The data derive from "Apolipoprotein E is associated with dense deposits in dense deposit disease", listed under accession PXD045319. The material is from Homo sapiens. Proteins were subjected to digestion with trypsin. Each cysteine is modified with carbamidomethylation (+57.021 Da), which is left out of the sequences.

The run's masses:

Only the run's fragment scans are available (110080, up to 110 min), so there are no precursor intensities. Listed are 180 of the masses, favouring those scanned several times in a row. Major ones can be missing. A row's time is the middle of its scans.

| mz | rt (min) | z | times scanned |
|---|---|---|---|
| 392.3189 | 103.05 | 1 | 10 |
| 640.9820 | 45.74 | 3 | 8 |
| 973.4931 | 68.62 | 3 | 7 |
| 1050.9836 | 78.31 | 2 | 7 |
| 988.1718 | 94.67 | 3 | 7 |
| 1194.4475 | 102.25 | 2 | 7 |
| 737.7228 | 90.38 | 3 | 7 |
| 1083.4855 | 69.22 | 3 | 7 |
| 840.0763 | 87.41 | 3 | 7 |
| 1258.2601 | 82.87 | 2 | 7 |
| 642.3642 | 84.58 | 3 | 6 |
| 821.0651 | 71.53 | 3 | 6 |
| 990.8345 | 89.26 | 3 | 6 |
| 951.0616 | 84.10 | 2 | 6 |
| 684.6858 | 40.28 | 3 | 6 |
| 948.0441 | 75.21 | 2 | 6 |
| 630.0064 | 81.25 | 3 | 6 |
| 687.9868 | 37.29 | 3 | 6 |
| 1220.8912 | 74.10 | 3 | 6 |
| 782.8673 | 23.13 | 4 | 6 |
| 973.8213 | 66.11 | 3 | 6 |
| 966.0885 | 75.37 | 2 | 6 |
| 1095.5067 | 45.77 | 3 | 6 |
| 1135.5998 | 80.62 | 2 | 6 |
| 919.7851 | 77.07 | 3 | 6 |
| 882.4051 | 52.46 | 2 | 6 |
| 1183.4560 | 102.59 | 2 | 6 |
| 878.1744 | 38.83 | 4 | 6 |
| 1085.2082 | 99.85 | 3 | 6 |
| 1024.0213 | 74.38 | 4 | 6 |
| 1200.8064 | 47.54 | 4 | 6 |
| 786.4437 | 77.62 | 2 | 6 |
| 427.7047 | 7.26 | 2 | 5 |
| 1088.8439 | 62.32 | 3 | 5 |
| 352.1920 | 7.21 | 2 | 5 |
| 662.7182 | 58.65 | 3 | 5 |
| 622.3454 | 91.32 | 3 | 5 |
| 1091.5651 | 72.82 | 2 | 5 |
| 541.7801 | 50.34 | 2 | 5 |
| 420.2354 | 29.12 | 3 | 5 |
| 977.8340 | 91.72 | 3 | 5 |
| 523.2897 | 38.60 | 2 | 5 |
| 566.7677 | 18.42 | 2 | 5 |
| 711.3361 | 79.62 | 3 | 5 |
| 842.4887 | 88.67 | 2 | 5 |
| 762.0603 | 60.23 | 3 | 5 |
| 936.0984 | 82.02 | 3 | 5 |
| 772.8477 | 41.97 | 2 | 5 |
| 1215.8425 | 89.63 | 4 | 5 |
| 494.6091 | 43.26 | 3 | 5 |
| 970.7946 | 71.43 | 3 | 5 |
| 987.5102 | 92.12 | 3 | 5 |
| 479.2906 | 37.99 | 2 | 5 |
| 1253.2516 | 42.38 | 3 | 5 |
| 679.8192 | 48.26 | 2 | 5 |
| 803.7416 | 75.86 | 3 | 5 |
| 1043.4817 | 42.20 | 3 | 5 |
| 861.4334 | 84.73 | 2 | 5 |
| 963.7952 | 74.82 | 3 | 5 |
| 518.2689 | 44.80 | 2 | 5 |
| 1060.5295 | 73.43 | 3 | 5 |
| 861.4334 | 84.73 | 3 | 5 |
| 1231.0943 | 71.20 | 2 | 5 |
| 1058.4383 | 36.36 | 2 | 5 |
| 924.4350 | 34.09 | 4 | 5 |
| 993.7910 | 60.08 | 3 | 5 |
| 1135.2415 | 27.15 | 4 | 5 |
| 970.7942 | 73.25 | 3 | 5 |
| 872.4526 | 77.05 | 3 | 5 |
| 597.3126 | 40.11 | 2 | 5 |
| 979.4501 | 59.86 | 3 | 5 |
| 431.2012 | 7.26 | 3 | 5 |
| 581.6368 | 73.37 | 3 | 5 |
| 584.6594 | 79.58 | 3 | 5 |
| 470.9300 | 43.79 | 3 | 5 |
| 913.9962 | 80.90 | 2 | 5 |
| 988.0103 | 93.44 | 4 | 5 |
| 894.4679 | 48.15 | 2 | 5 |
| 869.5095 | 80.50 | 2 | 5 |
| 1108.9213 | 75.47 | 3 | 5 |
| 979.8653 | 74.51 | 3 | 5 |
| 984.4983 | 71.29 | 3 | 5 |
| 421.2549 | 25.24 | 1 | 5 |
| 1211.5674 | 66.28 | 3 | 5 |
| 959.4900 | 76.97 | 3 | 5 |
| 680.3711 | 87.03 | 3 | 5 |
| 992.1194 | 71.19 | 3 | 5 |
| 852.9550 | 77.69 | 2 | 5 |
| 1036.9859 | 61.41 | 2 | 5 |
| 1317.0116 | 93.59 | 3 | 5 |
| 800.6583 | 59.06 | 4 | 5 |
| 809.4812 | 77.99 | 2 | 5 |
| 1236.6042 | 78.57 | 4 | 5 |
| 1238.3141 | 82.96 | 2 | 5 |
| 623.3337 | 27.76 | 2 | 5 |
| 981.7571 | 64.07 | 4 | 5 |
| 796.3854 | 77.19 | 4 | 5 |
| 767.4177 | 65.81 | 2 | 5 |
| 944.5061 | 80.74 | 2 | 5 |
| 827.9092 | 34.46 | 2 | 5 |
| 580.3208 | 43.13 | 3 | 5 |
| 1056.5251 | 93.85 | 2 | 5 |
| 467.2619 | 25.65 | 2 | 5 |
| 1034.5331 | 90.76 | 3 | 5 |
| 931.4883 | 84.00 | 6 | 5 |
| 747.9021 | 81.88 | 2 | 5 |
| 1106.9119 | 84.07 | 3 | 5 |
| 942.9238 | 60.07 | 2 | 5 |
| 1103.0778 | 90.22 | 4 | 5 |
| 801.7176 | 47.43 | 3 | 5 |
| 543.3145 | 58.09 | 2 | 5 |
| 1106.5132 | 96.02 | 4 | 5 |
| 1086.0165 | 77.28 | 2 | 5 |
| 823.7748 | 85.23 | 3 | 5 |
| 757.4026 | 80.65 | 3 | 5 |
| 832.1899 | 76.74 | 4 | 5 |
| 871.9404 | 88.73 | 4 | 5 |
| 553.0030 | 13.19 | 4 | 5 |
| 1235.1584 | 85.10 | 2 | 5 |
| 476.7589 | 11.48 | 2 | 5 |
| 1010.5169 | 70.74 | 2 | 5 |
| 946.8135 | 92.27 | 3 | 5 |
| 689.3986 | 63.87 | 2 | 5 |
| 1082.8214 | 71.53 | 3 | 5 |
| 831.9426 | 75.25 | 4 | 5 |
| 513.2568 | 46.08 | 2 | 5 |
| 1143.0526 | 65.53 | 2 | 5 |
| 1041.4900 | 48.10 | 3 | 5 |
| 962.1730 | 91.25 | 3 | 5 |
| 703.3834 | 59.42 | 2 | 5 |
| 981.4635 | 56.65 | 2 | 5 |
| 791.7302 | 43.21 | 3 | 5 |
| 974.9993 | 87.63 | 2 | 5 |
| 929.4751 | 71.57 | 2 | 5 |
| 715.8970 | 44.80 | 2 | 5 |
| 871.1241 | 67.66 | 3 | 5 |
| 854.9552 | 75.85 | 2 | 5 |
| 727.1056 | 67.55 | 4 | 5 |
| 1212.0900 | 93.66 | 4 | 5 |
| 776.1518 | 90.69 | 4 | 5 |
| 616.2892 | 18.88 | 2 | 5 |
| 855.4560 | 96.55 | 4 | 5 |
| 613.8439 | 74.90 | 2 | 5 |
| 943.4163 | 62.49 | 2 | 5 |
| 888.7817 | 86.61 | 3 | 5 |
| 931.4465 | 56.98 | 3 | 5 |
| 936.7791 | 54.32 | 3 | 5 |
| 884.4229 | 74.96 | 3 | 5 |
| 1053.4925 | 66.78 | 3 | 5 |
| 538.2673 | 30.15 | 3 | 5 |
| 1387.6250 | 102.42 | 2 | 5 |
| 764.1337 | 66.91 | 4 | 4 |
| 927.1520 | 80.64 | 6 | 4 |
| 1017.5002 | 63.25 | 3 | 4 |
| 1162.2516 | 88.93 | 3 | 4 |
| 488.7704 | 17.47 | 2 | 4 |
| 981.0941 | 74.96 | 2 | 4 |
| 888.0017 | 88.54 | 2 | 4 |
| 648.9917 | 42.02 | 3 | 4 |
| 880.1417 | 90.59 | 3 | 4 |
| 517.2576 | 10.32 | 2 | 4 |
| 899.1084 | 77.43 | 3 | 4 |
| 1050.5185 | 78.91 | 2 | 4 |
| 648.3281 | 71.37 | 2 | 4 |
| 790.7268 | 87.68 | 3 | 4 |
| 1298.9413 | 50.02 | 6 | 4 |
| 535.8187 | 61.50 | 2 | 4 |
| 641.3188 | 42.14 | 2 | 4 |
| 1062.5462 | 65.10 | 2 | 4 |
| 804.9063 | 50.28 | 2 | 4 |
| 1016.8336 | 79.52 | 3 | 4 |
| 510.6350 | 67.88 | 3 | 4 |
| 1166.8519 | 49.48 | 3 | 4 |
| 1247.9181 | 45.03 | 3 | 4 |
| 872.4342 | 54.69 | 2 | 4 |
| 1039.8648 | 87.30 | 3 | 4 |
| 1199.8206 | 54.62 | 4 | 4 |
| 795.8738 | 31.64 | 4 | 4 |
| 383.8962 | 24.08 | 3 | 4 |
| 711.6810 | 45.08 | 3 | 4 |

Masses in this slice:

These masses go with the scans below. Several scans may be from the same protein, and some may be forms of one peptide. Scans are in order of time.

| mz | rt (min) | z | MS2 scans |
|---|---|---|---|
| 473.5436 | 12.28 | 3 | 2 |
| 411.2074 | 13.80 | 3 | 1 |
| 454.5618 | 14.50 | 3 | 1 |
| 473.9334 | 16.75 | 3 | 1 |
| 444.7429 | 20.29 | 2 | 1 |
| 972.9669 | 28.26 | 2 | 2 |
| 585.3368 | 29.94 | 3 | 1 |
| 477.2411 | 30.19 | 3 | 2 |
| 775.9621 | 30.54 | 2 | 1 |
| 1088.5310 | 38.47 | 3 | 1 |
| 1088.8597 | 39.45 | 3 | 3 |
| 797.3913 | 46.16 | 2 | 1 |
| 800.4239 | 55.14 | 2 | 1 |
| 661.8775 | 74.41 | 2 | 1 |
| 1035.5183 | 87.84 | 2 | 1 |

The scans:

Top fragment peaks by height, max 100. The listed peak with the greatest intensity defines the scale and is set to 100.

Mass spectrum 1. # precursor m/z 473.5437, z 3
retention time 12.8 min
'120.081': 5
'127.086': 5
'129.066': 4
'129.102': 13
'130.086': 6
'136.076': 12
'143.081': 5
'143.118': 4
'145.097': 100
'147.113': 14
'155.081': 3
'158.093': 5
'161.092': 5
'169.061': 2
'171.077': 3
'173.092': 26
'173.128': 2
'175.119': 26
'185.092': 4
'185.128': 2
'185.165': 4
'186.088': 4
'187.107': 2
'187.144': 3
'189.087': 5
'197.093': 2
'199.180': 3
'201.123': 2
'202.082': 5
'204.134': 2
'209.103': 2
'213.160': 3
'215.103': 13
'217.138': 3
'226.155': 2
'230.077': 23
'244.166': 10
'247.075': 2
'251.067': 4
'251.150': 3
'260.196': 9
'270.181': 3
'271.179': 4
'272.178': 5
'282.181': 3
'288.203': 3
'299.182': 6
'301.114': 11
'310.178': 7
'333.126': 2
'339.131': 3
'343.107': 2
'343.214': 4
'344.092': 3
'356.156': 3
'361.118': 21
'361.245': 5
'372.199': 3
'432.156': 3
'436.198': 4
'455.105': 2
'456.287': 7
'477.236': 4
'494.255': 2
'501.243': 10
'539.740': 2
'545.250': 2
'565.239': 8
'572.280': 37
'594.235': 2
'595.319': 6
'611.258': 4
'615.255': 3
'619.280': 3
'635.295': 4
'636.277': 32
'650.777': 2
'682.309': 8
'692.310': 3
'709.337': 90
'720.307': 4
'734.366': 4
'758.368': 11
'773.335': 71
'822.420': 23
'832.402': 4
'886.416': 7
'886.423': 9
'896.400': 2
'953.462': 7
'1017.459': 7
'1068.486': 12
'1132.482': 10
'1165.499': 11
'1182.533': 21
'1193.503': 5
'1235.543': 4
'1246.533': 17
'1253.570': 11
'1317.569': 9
Best match: TANDMIHAENM[+15.9949]R
Match confidence: 99%
Other candidates: none
Annotation:
- 145.097: a2
- 155.081: b2-H2O
- 158.093: y1-NH3
- 173.092: b2
- 175.119: y1
- 301.114: AND internal
- 361.118: NDM internal
- 372.199: y3-CH4SO
- 432.156: ANDM internal
- 436.198: y3
- 501.243: y4-CH4SO
- 565.239: y4
- 572.280: y5-CH4SO
- 615.255: y10-NH3 2+
- 636.277: y5
- 650.777: y11-NH3 2+
- 709.337: y6-CH4SO
- 773.335: y6
- 822.420: y7-CH4SO
- 886.423: y7
- 953.462: y8-CH4SO
- 1017.459: y8
- 1068.486: y9-CH4SO
- 1132.482: y9
- 1182.533: y10-CH4SO
- 1246.533: y10
- 1253.570: y11-CH4SO
- 1317.569: y11

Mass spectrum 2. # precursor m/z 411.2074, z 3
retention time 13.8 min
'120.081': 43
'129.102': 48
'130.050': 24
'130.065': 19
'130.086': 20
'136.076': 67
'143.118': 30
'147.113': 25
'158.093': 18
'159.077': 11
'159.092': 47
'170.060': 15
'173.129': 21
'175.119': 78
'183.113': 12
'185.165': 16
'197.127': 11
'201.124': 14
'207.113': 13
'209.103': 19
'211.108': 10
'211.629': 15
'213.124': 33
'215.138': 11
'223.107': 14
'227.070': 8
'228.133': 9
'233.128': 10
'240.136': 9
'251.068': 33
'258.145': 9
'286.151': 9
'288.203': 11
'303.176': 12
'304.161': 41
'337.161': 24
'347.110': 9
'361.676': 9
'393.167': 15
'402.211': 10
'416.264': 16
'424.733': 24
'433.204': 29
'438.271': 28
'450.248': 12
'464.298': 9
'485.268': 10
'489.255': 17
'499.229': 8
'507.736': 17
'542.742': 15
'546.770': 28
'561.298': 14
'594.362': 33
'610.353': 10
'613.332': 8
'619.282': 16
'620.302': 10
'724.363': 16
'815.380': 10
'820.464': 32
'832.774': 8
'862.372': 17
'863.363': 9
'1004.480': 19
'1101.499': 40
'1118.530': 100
Best match: LNK[+14.0157]DQWEER
Match confidence: 90%
Other candidates: none
Annotation:
- 158.093: y1-NH3
- 159.092: immonium W
- 175.119: y1
- 211.108: b2-NH3
- 228.133: b2
- 286.151: y2-H2O
- 304.161: y2
- 433.204: y3
- 485.268: b4
- 613.332: b5
- 619.282: y4
- 862.372: y6
- 1004.480: y7
- 1101.499: y8-NH3
- 1118.530: y8

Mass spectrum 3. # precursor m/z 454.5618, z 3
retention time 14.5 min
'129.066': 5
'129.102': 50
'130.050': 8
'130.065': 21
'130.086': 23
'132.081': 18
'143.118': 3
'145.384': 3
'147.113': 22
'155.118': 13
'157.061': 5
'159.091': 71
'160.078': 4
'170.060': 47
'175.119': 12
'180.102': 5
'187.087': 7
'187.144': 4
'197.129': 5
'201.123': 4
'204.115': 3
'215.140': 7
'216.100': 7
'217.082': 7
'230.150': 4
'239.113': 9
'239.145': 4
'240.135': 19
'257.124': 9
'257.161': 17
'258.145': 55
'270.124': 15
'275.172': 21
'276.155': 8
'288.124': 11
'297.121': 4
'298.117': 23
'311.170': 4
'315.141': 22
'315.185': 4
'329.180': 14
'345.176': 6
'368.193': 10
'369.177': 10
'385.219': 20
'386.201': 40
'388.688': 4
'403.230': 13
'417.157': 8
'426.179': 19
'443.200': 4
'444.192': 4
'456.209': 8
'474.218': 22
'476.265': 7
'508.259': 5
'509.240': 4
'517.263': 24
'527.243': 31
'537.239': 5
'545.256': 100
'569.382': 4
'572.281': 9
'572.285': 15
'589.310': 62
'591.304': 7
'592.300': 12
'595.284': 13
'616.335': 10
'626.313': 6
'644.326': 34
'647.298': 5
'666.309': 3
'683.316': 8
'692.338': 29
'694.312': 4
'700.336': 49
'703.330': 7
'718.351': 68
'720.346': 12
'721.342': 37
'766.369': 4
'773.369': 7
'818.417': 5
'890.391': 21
Best match: KESEAVEWQQK
Match confidence: 99%
Other candidates: none
Annotation:
- 129.102: y1-H2O
- 130.086: y1-NH3
- 147.113: y1
- 159.091: immonium W
- 217.082: ES internal
- 230.150: a2
- 240.135: b2-H2O
- 257.124: QQ internal
- 257.161: y2-H2O
- 258.145: b2
- 275.172: y2
- 345.176: b3
- 385.219: y3-H2O
- 386.201: y3-NH3
- 403.230: y3
- 443.200: WQQ internal
- 456.209: b4-H2O
- 474.218: b4
- 517.263: a5
- 527.243: b5-H2O
- 545.256: b5
- 572.281: y4-NH3
- 589.310: y4
- 626.313: b6-H2O
- 644.326: b6
- 700.336: y5-H2O
- 718.351: y5
- 773.369: b7

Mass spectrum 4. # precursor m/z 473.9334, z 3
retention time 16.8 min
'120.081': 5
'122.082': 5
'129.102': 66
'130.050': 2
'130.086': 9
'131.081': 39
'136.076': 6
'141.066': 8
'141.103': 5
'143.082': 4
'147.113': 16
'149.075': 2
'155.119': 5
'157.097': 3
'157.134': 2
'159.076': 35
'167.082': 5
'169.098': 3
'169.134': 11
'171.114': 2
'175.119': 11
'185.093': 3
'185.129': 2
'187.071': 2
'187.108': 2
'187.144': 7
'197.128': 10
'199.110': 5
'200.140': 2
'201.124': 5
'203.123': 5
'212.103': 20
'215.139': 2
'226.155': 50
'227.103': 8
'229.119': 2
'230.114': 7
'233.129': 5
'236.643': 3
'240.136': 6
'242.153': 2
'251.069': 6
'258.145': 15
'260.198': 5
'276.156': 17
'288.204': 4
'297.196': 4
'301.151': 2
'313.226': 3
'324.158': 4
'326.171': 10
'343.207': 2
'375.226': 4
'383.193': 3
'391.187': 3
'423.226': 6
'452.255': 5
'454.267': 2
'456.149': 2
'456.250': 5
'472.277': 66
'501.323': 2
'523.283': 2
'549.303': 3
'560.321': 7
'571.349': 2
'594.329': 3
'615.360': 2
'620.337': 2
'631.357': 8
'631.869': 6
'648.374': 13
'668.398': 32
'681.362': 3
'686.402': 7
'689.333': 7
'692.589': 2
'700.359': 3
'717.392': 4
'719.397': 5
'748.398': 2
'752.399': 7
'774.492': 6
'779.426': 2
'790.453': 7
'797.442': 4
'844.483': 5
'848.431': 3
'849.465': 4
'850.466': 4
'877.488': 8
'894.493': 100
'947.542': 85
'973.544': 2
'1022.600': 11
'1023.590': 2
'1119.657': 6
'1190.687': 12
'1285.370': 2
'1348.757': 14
Best match: ASAAPKPEPVPVQ[+0.9840]K
Match confidence: 99%
Other candidates: none
Annotation:
- 129.102: y1-H2O
- 130.086: y1-NH3
- 131.081: a2
- 141.066: b2-H2O
- 141.103: AP-CO internal
- 143.082: AA internal
- 147.113: y1
- 159.076: b2
- 169.098: AP internal
- 169.134: PV-CO internal
- 197.128: PV internal
- 199.110: PE-CO internal
- 201.124: VQ[+0.9840]-CO internal
- 212.103: b3-H2O
- 226.155: PK internal
- 227.103: PE internal
- 229.119: VQ[+0.9840] internal
- 230.114: b3
- 236.643: y4 2+
- 240.136: AAP internal
- 258.145: y2-H2O
- 276.156: y2
- 301.151: b4
- 324.158: PEP internal
- 326.171: EPV internal
- 375.226: y3
- 423.226: PEPV internal
- 454.267: y4-H2O
- 472.277: y4
- 523.283: b11 2+
- 549.303: PKPEP internal
- 560.321: y10 2+
- 571.349: y5
- 631.357: y12 2+
- 648.374: PKPEPV internal
- 668.398: y6
- 752.399: b8
- 779.426: y7-H2O
- 797.442: y7
- 894.493: y8
- 1022.600: y9
- 1119.657: y10
- 1190.687: y11
- 1348.757: y13

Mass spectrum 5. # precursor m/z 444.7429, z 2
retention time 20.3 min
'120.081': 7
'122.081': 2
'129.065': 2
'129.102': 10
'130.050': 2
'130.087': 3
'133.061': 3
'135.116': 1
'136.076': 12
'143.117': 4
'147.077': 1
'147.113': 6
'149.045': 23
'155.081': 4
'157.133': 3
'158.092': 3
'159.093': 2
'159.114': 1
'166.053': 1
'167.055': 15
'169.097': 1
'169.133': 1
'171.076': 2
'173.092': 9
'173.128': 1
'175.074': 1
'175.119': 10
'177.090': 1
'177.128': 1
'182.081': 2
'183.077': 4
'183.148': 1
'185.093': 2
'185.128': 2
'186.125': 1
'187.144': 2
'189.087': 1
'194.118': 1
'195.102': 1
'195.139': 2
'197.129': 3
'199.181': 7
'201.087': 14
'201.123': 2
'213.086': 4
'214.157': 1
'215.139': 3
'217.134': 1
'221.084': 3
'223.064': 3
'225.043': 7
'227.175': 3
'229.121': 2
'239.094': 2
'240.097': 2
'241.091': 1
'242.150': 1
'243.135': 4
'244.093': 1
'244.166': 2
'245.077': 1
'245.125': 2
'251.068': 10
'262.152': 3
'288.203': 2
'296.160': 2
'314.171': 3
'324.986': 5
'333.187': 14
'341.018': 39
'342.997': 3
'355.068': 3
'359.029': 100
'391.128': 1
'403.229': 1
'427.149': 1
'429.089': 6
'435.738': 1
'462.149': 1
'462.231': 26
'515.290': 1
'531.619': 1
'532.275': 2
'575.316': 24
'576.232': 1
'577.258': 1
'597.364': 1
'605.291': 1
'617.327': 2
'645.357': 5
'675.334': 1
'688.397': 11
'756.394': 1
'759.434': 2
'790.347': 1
Best match: EALLQ[+0.9840]ASR
Match confidence: 99%
Other candidates: none
Annotation:
- 158.092: y1-NH3
- 173.092: a2
- 175.119: y1
- 183.077: b2-H2O
- 201.087: b2
- 245.125: y2-NH3
- 262.152: y2
- 296.160: b3-H2O
- 314.171: b3
- 333.187: y3
- 435.738: parent-H2O 2+
- 462.231: y4
- 575.316: y5
- 688.397: y6
- 759.434: y7

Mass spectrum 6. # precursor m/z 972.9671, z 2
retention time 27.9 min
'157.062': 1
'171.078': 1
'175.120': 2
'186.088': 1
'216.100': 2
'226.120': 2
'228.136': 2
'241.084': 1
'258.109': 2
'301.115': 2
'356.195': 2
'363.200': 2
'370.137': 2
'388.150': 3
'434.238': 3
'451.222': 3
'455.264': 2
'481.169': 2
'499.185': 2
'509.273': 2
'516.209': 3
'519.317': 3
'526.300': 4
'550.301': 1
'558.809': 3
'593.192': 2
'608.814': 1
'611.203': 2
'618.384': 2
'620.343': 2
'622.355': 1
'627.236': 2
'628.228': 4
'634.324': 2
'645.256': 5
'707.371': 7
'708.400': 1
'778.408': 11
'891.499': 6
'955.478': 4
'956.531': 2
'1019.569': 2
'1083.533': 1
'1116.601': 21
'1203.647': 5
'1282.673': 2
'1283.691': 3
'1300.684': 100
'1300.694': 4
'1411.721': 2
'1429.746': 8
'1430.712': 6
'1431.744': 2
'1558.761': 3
Best match: ANN[+0.9840]SQEPSPQLASSVASTR
Match confidence: 85%
Other candidates: AN[+0.9840]NSQEPSPQLASSVASTR (10%)
Annotation for the leading candidate:
- 175.120: y1
- 186.088: b2
- 216.100: SQ internal
- 226.120: PQ internal
- 258.109: QE internal
- 301.115: b3
- 363.200: y3
- 370.137: b4-H2O
- 388.150: b4
- 434.238: y4
- 499.185: b5-NH3
- 516.209: b5
- 550.301: y11-NH3 2+
- 558.809: y11 2+
- 620.343: y6
- 627.236: b6-H2O
- 628.228: b6-NH3
- 645.256: b6
- 707.371: y7
- 778.408: y8
- 891.499: y9
- 1019.569: y10
- 1116.601: y11
- 1203.647: y12
- 1282.673: y13-H2O
- 1283.691: y13-NH3
- 1300.684: y13
- 1411.721: y14-H2O
- 1429.746: y14

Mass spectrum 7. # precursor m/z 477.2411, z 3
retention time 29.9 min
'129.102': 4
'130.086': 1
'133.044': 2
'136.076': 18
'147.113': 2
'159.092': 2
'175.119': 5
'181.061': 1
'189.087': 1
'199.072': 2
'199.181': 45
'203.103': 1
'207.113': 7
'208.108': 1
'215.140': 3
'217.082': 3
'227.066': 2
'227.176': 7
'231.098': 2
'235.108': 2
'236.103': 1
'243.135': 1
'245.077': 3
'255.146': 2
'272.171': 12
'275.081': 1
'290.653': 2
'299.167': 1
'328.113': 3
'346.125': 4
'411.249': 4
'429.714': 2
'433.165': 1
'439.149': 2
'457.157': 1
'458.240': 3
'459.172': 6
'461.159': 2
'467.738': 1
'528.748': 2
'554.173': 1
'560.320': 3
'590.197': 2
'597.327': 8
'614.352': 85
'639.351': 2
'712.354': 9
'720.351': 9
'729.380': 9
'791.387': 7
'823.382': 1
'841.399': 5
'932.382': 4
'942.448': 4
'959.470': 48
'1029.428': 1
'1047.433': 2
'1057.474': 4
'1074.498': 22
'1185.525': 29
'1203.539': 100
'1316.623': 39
Best match: LIEDTEDWRPR
Match confidence: 99%
Other candidates: none
Annotation:
- 159.092: immonium W
- 175.119: y1
- 189.087: DT-CO internal
- 199.072: DT-H2O internal
- 199.181: a2
- 203.103: TE-CO internal
- 215.140: IE-CO internal
- 217.082: DT internal
- 227.066: ED-H2O internal
- 227.176: b2
- 231.098: TE internal
- 243.135: IE internal
- 245.077: ED internal
- 255.146: y2-NH3
- 272.171: y2
- 299.167: y4-NH3 2+
- 328.113: EDT-H2O internal
- 346.125: EDT internal
- 411.249: y3-NH3
- 429.714: y6 2+
- 528.748: y8-H2O 2+
- 597.327: y4-NH3
- 614.352: y4
- 712.354: y5-NH3
- 729.380: y5
- 841.399: y6-NH3
- 942.448: y7-NH3
- 959.470: y7
- 1057.474: y8-NH3
- 1074.498: y8
- 1185.525: y9-H2O
- 1203.539: y9
- 1316.623: y10

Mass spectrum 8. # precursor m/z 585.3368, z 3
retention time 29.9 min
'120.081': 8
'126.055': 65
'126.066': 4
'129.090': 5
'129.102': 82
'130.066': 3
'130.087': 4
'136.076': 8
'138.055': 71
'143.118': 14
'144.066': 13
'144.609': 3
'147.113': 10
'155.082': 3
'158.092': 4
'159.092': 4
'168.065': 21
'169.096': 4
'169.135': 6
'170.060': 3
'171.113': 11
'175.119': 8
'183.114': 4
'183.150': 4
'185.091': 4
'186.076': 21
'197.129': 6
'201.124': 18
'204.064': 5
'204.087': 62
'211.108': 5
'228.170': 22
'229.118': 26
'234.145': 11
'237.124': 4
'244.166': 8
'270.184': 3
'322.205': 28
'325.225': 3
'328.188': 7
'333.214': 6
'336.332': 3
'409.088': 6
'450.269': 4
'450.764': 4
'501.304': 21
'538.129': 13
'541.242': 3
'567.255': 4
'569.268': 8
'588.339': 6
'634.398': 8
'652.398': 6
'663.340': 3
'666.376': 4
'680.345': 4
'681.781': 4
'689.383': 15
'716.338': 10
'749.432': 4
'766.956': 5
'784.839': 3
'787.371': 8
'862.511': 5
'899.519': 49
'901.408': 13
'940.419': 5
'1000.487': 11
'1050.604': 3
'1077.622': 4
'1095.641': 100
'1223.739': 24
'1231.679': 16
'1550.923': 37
Best match: EVVKPVPITSPAVSK, carrying O-linked sugar of composition HexNAc1 (+203.079 Da) at an undetermined site
Match confidence: 90%
Other candidates: none
Annotation:
- 129.102: y1-H2O
- 130.087: y1-NH3
- 138.055: ox HexNAc fragment
- 143.118: AV-CO internal
- 144.066: ox HexNAc fragment
- 147.113: y1
- 168.065: ox HexNAc-2H2O
- 169.096: PA internal
- 169.135: PV-CO internal
- 171.113: AV internal
- 185.091: SP internal
- 186.076: ox HexNAc-H2O
- 197.129: PV internal
- 201.124: a2
- 204.087: ox HexNAc
- 211.108: b2-H2O
- 228.170: VK internal
- 229.118: b2
- 234.145: y2
- 325.225: VKP internal
- 328.188: b3
- 333.214: y3
- 450.269: y9 2+
- 501.304: y5
- 588.339: y6
- 634.398: b6-H2O
- 652.398: b6
- 689.383: y7
- 899.519: y9
- 1077.622: y11-H2O
- 1095.641: y11
- 1223.739: y12
- 1550.923: Y0

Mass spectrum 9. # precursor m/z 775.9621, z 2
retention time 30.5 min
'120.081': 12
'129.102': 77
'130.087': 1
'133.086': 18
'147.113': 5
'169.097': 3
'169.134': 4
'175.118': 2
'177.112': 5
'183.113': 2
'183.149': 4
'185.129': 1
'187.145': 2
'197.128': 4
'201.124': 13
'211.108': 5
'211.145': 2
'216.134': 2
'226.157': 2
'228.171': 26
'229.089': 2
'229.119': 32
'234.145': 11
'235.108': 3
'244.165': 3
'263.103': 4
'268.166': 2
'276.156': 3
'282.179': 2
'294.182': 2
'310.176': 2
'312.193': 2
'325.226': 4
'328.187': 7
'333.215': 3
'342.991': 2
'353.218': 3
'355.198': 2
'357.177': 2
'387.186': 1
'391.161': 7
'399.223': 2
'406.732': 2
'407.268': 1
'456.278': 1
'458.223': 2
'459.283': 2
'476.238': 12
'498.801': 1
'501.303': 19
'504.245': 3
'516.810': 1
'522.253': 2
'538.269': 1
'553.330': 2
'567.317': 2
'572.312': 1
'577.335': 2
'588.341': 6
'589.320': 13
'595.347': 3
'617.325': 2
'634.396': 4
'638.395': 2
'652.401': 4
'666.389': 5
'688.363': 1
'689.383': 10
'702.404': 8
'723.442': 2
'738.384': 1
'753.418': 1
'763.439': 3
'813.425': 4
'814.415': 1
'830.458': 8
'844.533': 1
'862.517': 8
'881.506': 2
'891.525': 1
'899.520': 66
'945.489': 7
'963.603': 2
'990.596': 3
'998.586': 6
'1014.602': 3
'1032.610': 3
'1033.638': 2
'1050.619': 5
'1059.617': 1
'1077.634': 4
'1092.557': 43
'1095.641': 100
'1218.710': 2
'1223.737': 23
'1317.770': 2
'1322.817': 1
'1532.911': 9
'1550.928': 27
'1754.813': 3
Best match: EVVKPVPITSPAVSK
Match confidence: 99%
Other candidates: none
Annotation:
- 129.102: y1-H2O
- 130.087: y1-NH3
- 147.113: y1
- 169.097: PA internal
- 169.134: PV-CO internal
- 183.149: PI-CO internal
- 197.128: PV internal
- 201.124: a2
- 211.108: b2-H2O
- 211.145: PI internal
- 216.134: y2-H2O
- 226.157: KP internal
- 228.171: VK internal
- 229.119: b2
- 234.145: y2
- 268.166: PAV internal
- 294.182: PVP internal
- 310.176: b3-H2O
- 312.193: PIT internal
- 325.226: VKP internal
- 328.187: b3
- 333.215: y3
- 355.198: SPAV internal
- 357.177: TSPA internal
- 399.223: PITS internal
- 407.268: PVPI internal
- 456.278: b4
- 501.303: y5
- 516.810: b10-H2O 2+
- 553.330: b5
- 567.317: PITSPA internal
- 588.341: y6
- 595.347: PVPITS internal
- 634.396: b6-H2O
- 652.401: b6
- 689.383: y7
- 844.533: b8-H2O
- 881.506: y9-H2O
- 899.520: y9
- 998.586: y10
- 1032.610: b10-H2O
- 1050.619: b10
- 1077.634: y11-H2O
- 1095.641: y11
- 1218.710: b12
- 1223.737: y12
- 1317.770: b13
- 1322.817: y13

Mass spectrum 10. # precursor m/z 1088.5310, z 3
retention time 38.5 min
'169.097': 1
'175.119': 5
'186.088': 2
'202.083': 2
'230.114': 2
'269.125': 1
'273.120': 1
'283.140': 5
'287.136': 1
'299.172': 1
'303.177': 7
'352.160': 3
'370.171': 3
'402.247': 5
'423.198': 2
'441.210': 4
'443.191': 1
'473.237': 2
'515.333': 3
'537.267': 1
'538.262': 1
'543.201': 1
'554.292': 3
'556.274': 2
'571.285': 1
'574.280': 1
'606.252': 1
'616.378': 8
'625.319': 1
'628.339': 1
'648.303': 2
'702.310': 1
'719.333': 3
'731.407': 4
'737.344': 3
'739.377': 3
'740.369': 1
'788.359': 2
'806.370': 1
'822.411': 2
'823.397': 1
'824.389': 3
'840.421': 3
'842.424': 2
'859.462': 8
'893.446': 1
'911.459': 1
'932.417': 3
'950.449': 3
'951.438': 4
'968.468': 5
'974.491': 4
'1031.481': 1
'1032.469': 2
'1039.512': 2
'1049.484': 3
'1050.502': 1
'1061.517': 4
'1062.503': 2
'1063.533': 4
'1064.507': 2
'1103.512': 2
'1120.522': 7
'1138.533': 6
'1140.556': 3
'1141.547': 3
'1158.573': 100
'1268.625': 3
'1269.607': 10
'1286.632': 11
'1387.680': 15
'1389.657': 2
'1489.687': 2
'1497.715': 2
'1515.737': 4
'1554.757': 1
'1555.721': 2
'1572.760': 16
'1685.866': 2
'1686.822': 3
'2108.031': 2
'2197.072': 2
Best match: ISNSATYSGSVAPANSALGQTQPSDQDTLVQR
Match confidence: 99%
Other candidates: none
Annotation:
- 169.097: AP internal
- 175.119: y1
- 186.088: AN internal
- 202.083: SN internal
- 230.114: QT internal
- 269.125: GQT-H2O internal
- 273.120: NSA internal
- 283.140: PAN internal
- 287.136: GQT internal
- 299.172: LGQ internal
- 303.177: y2
- 370.171: PANS internal
- 402.247: y3
- 441.210: PANSA internal
- 473.237: b5
- 515.333: y4
- 543.201: PSDQD internal
- 554.292: PANSAL internal
- 556.274: b6-H2O
- 571.285: y10-NH3 2+
- 574.280: b6
- 616.378: y5
- 719.333: b7-H2O
- 731.407: y6
- 737.344: b7
- 806.370: b8-H2O
- 824.389: b8
- 842.424: y7-NH3
- 859.462: y7
- 974.491: y8
- 1049.484: b11-H2O
- 1061.517: y9
- 1063.533: y20 2+
- 1120.522: b12-H2O
- 1138.533: b12
- 1140.556: y10-H2O
- 1141.547: y10-NH3
- 1158.573: y10
- 1268.625: y11-H2O
- 1269.607: y11-NH3
- 1286.632: y11
- 1387.680: y12
- 1489.687: b16-H2O
- 1497.715: y13-H2O
- 1515.737: y13
- 1554.757: y14-H2O
- 1555.721: y14-NH3
- 1572.760: y14
- 1685.866: y15
- 2108.031: y20-H2O
- 2197.072: y21

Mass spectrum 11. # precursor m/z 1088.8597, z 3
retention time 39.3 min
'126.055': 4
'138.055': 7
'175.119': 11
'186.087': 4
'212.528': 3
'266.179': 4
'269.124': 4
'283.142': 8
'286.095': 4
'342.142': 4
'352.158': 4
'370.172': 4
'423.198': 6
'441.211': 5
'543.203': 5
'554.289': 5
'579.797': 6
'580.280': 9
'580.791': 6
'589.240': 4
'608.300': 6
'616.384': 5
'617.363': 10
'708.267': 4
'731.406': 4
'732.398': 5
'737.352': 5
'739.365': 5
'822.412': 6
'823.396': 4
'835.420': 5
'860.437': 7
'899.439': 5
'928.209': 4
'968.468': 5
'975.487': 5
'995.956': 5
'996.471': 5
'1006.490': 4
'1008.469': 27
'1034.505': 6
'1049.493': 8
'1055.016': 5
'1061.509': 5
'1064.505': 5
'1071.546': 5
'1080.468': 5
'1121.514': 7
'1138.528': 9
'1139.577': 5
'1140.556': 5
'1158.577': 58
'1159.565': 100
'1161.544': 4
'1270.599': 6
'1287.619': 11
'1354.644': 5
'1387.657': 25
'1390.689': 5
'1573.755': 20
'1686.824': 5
Relative to scan 10, the neutral mass is about 0.99 Da heavier. Recurring here: scan 10's b7, b12 and y1. Moved by the same mass: that scan's y5 to 617.363, y6 to 732.398, y7 to 860.437, y8 to 975.487, y10 to 1159.565.
Best match: ISNSATYSGSVAPANSALGQTQPSDQDTLVQ[+0.9840]R
Match confidence: 55%
Other candidates: ISNSATYSGSVAPANSALGQTQPSDQ[+0.9840]DTLVQR (30%)
Annotation for the leading candidate:
- 175.119: y1
- 186.087: AN internal
- 283.142: PAN internal
- 370.172: PANS internal
- 441.211: PANSA internal
- 543.203: PSDQD internal
- 580.280: y10 2+
- 617.363: y5
- 732.398: y6
- 737.352: b7
- 835.420: y15-NH3 2+
- 860.437: y7
- 975.487: y8
- 1006.490: y19-H2O 2+
- 1049.493: b11-H2O
- 1055.016: y20-H2O 2+
- 1121.514: b12-NH3
- 1138.528: b12
- 1140.556: y22-NH3 2+
- 1159.565: y10
- 1270.599: y11-NH3
- 1287.619: y11
- 1387.657: y27-H2O 2+
- 1573.755: y14
- 1686.824: y15

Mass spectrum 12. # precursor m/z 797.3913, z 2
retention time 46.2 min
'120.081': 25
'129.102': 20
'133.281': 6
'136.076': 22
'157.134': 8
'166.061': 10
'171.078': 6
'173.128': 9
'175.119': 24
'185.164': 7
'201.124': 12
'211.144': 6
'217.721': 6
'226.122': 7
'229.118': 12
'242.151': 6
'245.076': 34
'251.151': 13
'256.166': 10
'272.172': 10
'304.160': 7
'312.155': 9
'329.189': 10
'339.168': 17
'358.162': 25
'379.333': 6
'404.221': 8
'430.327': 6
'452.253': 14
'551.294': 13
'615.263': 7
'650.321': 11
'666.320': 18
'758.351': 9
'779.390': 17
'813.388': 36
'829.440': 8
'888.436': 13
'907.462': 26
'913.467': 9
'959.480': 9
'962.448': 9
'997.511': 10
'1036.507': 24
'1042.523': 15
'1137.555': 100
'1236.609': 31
Best match: EDIVTEQIDFSAAR
Match confidence: 99%
Other candidates: none
Annotation:
- 120.081: immonium F
- 173.128: VT-CO internal
- 175.119: y1
- 201.124: VT internal
- 229.118: DI internal
- 242.151: QI internal
- 245.076: b2
- 358.162: b3
- 404.221: y4
- 551.294: y5
- 666.320: y6
- 907.462: y8
- 1036.507: y9
- 1137.555: y10
- 1236.609: y11

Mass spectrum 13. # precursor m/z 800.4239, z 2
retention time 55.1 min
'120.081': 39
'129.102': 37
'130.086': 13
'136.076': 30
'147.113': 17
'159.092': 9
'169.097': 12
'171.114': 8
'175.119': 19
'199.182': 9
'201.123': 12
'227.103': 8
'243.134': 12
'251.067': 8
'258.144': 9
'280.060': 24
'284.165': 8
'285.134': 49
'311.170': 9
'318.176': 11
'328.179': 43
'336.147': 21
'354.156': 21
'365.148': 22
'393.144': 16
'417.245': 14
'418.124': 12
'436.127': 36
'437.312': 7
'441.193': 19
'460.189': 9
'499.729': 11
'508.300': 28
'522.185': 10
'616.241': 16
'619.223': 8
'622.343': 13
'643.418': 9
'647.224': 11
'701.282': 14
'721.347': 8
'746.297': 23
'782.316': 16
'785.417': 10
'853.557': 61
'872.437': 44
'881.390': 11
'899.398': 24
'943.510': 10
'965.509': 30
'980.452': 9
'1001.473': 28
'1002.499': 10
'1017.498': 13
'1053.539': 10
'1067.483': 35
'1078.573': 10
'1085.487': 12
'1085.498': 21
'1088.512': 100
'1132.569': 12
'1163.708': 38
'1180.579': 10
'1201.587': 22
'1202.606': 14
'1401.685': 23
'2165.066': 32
Best match: VVSLLSESYNPHVR
Match confidence: 90%
Other candidates: none
Annotation:
- 136.076: immonium Y
- 175.119: y1
- 365.148: SYN internal
- 508.300: y4
- 622.343: y5
- 785.417: y6
- 872.437: y7
- 1001.473: y8
- 1088.512: y9
- 1201.587: y10

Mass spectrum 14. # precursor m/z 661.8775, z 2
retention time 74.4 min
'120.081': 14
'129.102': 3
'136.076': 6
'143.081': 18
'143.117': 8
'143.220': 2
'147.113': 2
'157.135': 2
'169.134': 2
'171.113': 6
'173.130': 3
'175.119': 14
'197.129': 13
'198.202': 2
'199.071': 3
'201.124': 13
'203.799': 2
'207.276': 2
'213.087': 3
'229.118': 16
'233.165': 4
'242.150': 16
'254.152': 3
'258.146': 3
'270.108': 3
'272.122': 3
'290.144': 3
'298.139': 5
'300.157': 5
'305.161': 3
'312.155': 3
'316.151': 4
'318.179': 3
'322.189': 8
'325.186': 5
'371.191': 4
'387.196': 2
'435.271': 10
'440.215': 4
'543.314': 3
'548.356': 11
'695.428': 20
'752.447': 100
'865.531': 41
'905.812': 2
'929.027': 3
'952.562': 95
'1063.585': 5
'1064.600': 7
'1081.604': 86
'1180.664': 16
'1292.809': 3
Best match: AAVESLGFILFR
Match confidence: 99%
Other candidates: none
Annotation:
- 120.081: immonium F
- 143.081: b2
- 143.117: AV-CO internal
- 171.113: AV internal
- 173.130: SL-CO internal
- 175.119: y1
- 201.124: SL internal
- 229.118: VE internal
- 242.150: b3
- 258.146: SLG internal
- 298.139: VES-H2O internal
- 300.157: AVE internal
- 305.161: y2-NH3
- 316.151: VES internal
- 318.179: LGF internal
- 322.189: y2
- 371.191: b4
- 435.271: y3
- 440.215: b5-H2O
- 548.356: y4
- 695.428: y5
- 752.447: y6
- 865.531: y7
- 952.562: y8
- 1063.585: y9-H2O
- 1081.604: y9
- 1180.664: y10

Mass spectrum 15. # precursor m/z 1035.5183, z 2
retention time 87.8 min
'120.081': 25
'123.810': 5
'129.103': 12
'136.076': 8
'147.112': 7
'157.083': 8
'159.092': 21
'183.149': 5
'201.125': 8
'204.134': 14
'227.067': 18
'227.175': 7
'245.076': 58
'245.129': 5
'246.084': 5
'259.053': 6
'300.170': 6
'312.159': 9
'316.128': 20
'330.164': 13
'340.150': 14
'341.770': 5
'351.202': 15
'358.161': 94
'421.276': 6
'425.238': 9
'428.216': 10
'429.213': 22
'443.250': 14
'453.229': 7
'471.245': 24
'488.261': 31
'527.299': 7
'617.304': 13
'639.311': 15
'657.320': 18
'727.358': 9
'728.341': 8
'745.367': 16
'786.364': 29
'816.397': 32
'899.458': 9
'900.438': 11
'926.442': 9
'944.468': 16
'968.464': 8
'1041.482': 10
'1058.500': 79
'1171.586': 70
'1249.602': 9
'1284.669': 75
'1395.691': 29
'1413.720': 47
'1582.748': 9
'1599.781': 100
Best match: EDLIWELLNQAQEHFGK
Match confidence: 99%
Other candidates: none
Annotation:
- 120.081: immonium F
- 129.103: y1-H2O
- 147.112: y1
- 159.092: immonium W
- 204.134: y2
- 227.067: b2-H2O
- 227.175: LI internal
- 245.076: b2
- 300.170: IW internal
- 316.128: WE internal
- 330.164: a3
- 340.150: b3-H2O
- 351.202: y3
- 358.161: b3
- 429.213: IWE internal
- 443.250: a4
- 453.229: b4-H2O
- 471.245: b4
- 488.261: y4
- 617.304: y5
- 639.311: b5-H2O
- 657.320: b5
- 727.358: y6-H2O
- 728.341: y6-NH3
- 745.367: y6
- 786.364: b6
- 816.397: y7
- 899.458: b7
- 926.442: y8-H2O
- 944.468: y8
- 1041.482: y9-NH3
- 1058.500: y9
- 1171.586: y10
- 1284.669: y11
- 1395.691: y12-H2O
- 1413.720: y12
- 1599.781: y13

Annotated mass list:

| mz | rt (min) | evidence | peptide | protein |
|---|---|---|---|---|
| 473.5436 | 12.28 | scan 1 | TANDMIHAENM[+15.9949]R | MSN |
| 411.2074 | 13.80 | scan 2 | LNK[+14.0157]DQWEER | MSN |
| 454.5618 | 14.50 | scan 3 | KESEAVEWQQK | MSN |
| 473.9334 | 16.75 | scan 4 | ASAAPKPEPVPVQ[+0.9840]K | PDLIM5 |
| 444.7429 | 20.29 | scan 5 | EALLQ[+0.9840]ASR | MSN |
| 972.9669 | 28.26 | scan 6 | ANN[+0.9840]SQEPSPQLASSVASTR (site uncertain) | PDLIM5 |
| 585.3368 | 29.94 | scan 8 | EVVKPVPITSPAVSK + O-linked sugar of composition HexNAc1 (+203.079 Da) (site open) | PDLIM5 |
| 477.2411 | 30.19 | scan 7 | LIEDTEDWRPR | PDLIM5 |
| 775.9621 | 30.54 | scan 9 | EVVKPVPITSPAVSK | PDLIM5 |
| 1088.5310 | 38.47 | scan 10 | ISNSATYSGSVAPANSALGQTQPSDQDTLVQR | PDLIM5 |
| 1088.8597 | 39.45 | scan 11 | ISNSATYSGSVAPANSALGQTQPSDQDTLVQ[+0.9840]R (site uncertain) | PDLIM5 |
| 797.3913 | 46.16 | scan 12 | EDIVTEQIDFSAAR | PALM2AKAP2 |
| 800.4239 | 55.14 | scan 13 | VVSLLSESYNPHVR | PSMD1 |
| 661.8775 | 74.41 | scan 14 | AAVESLGFILFR | PSMD1 |
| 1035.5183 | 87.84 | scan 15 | EDLIWELLNQAQEHFGK | TF |

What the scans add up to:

- Scans 1, 2, 3 and 5: 4 peptides of Moesin (MSN, P26038). These scans cover residues 163-171, 401-408, 438-448 and 539-550 of its 577 residues.
- Scans 4, 6, 7, 8, 9, 10 and 11: 5 peptides of PDZ and LIM domain protein 5 (PDLIM5, Q96HC4). These scans cover residues 84-97, 102-116, 264-274, 306-324 and 376-407 of its 596 residues.
- Scans 13 and 14: 2 peptides of 26S proteasome non-ATPase regulatory subunit 1 (PSMD1, Q99460). These scans cover residues 617-628 and 636-649 of its 953 residues.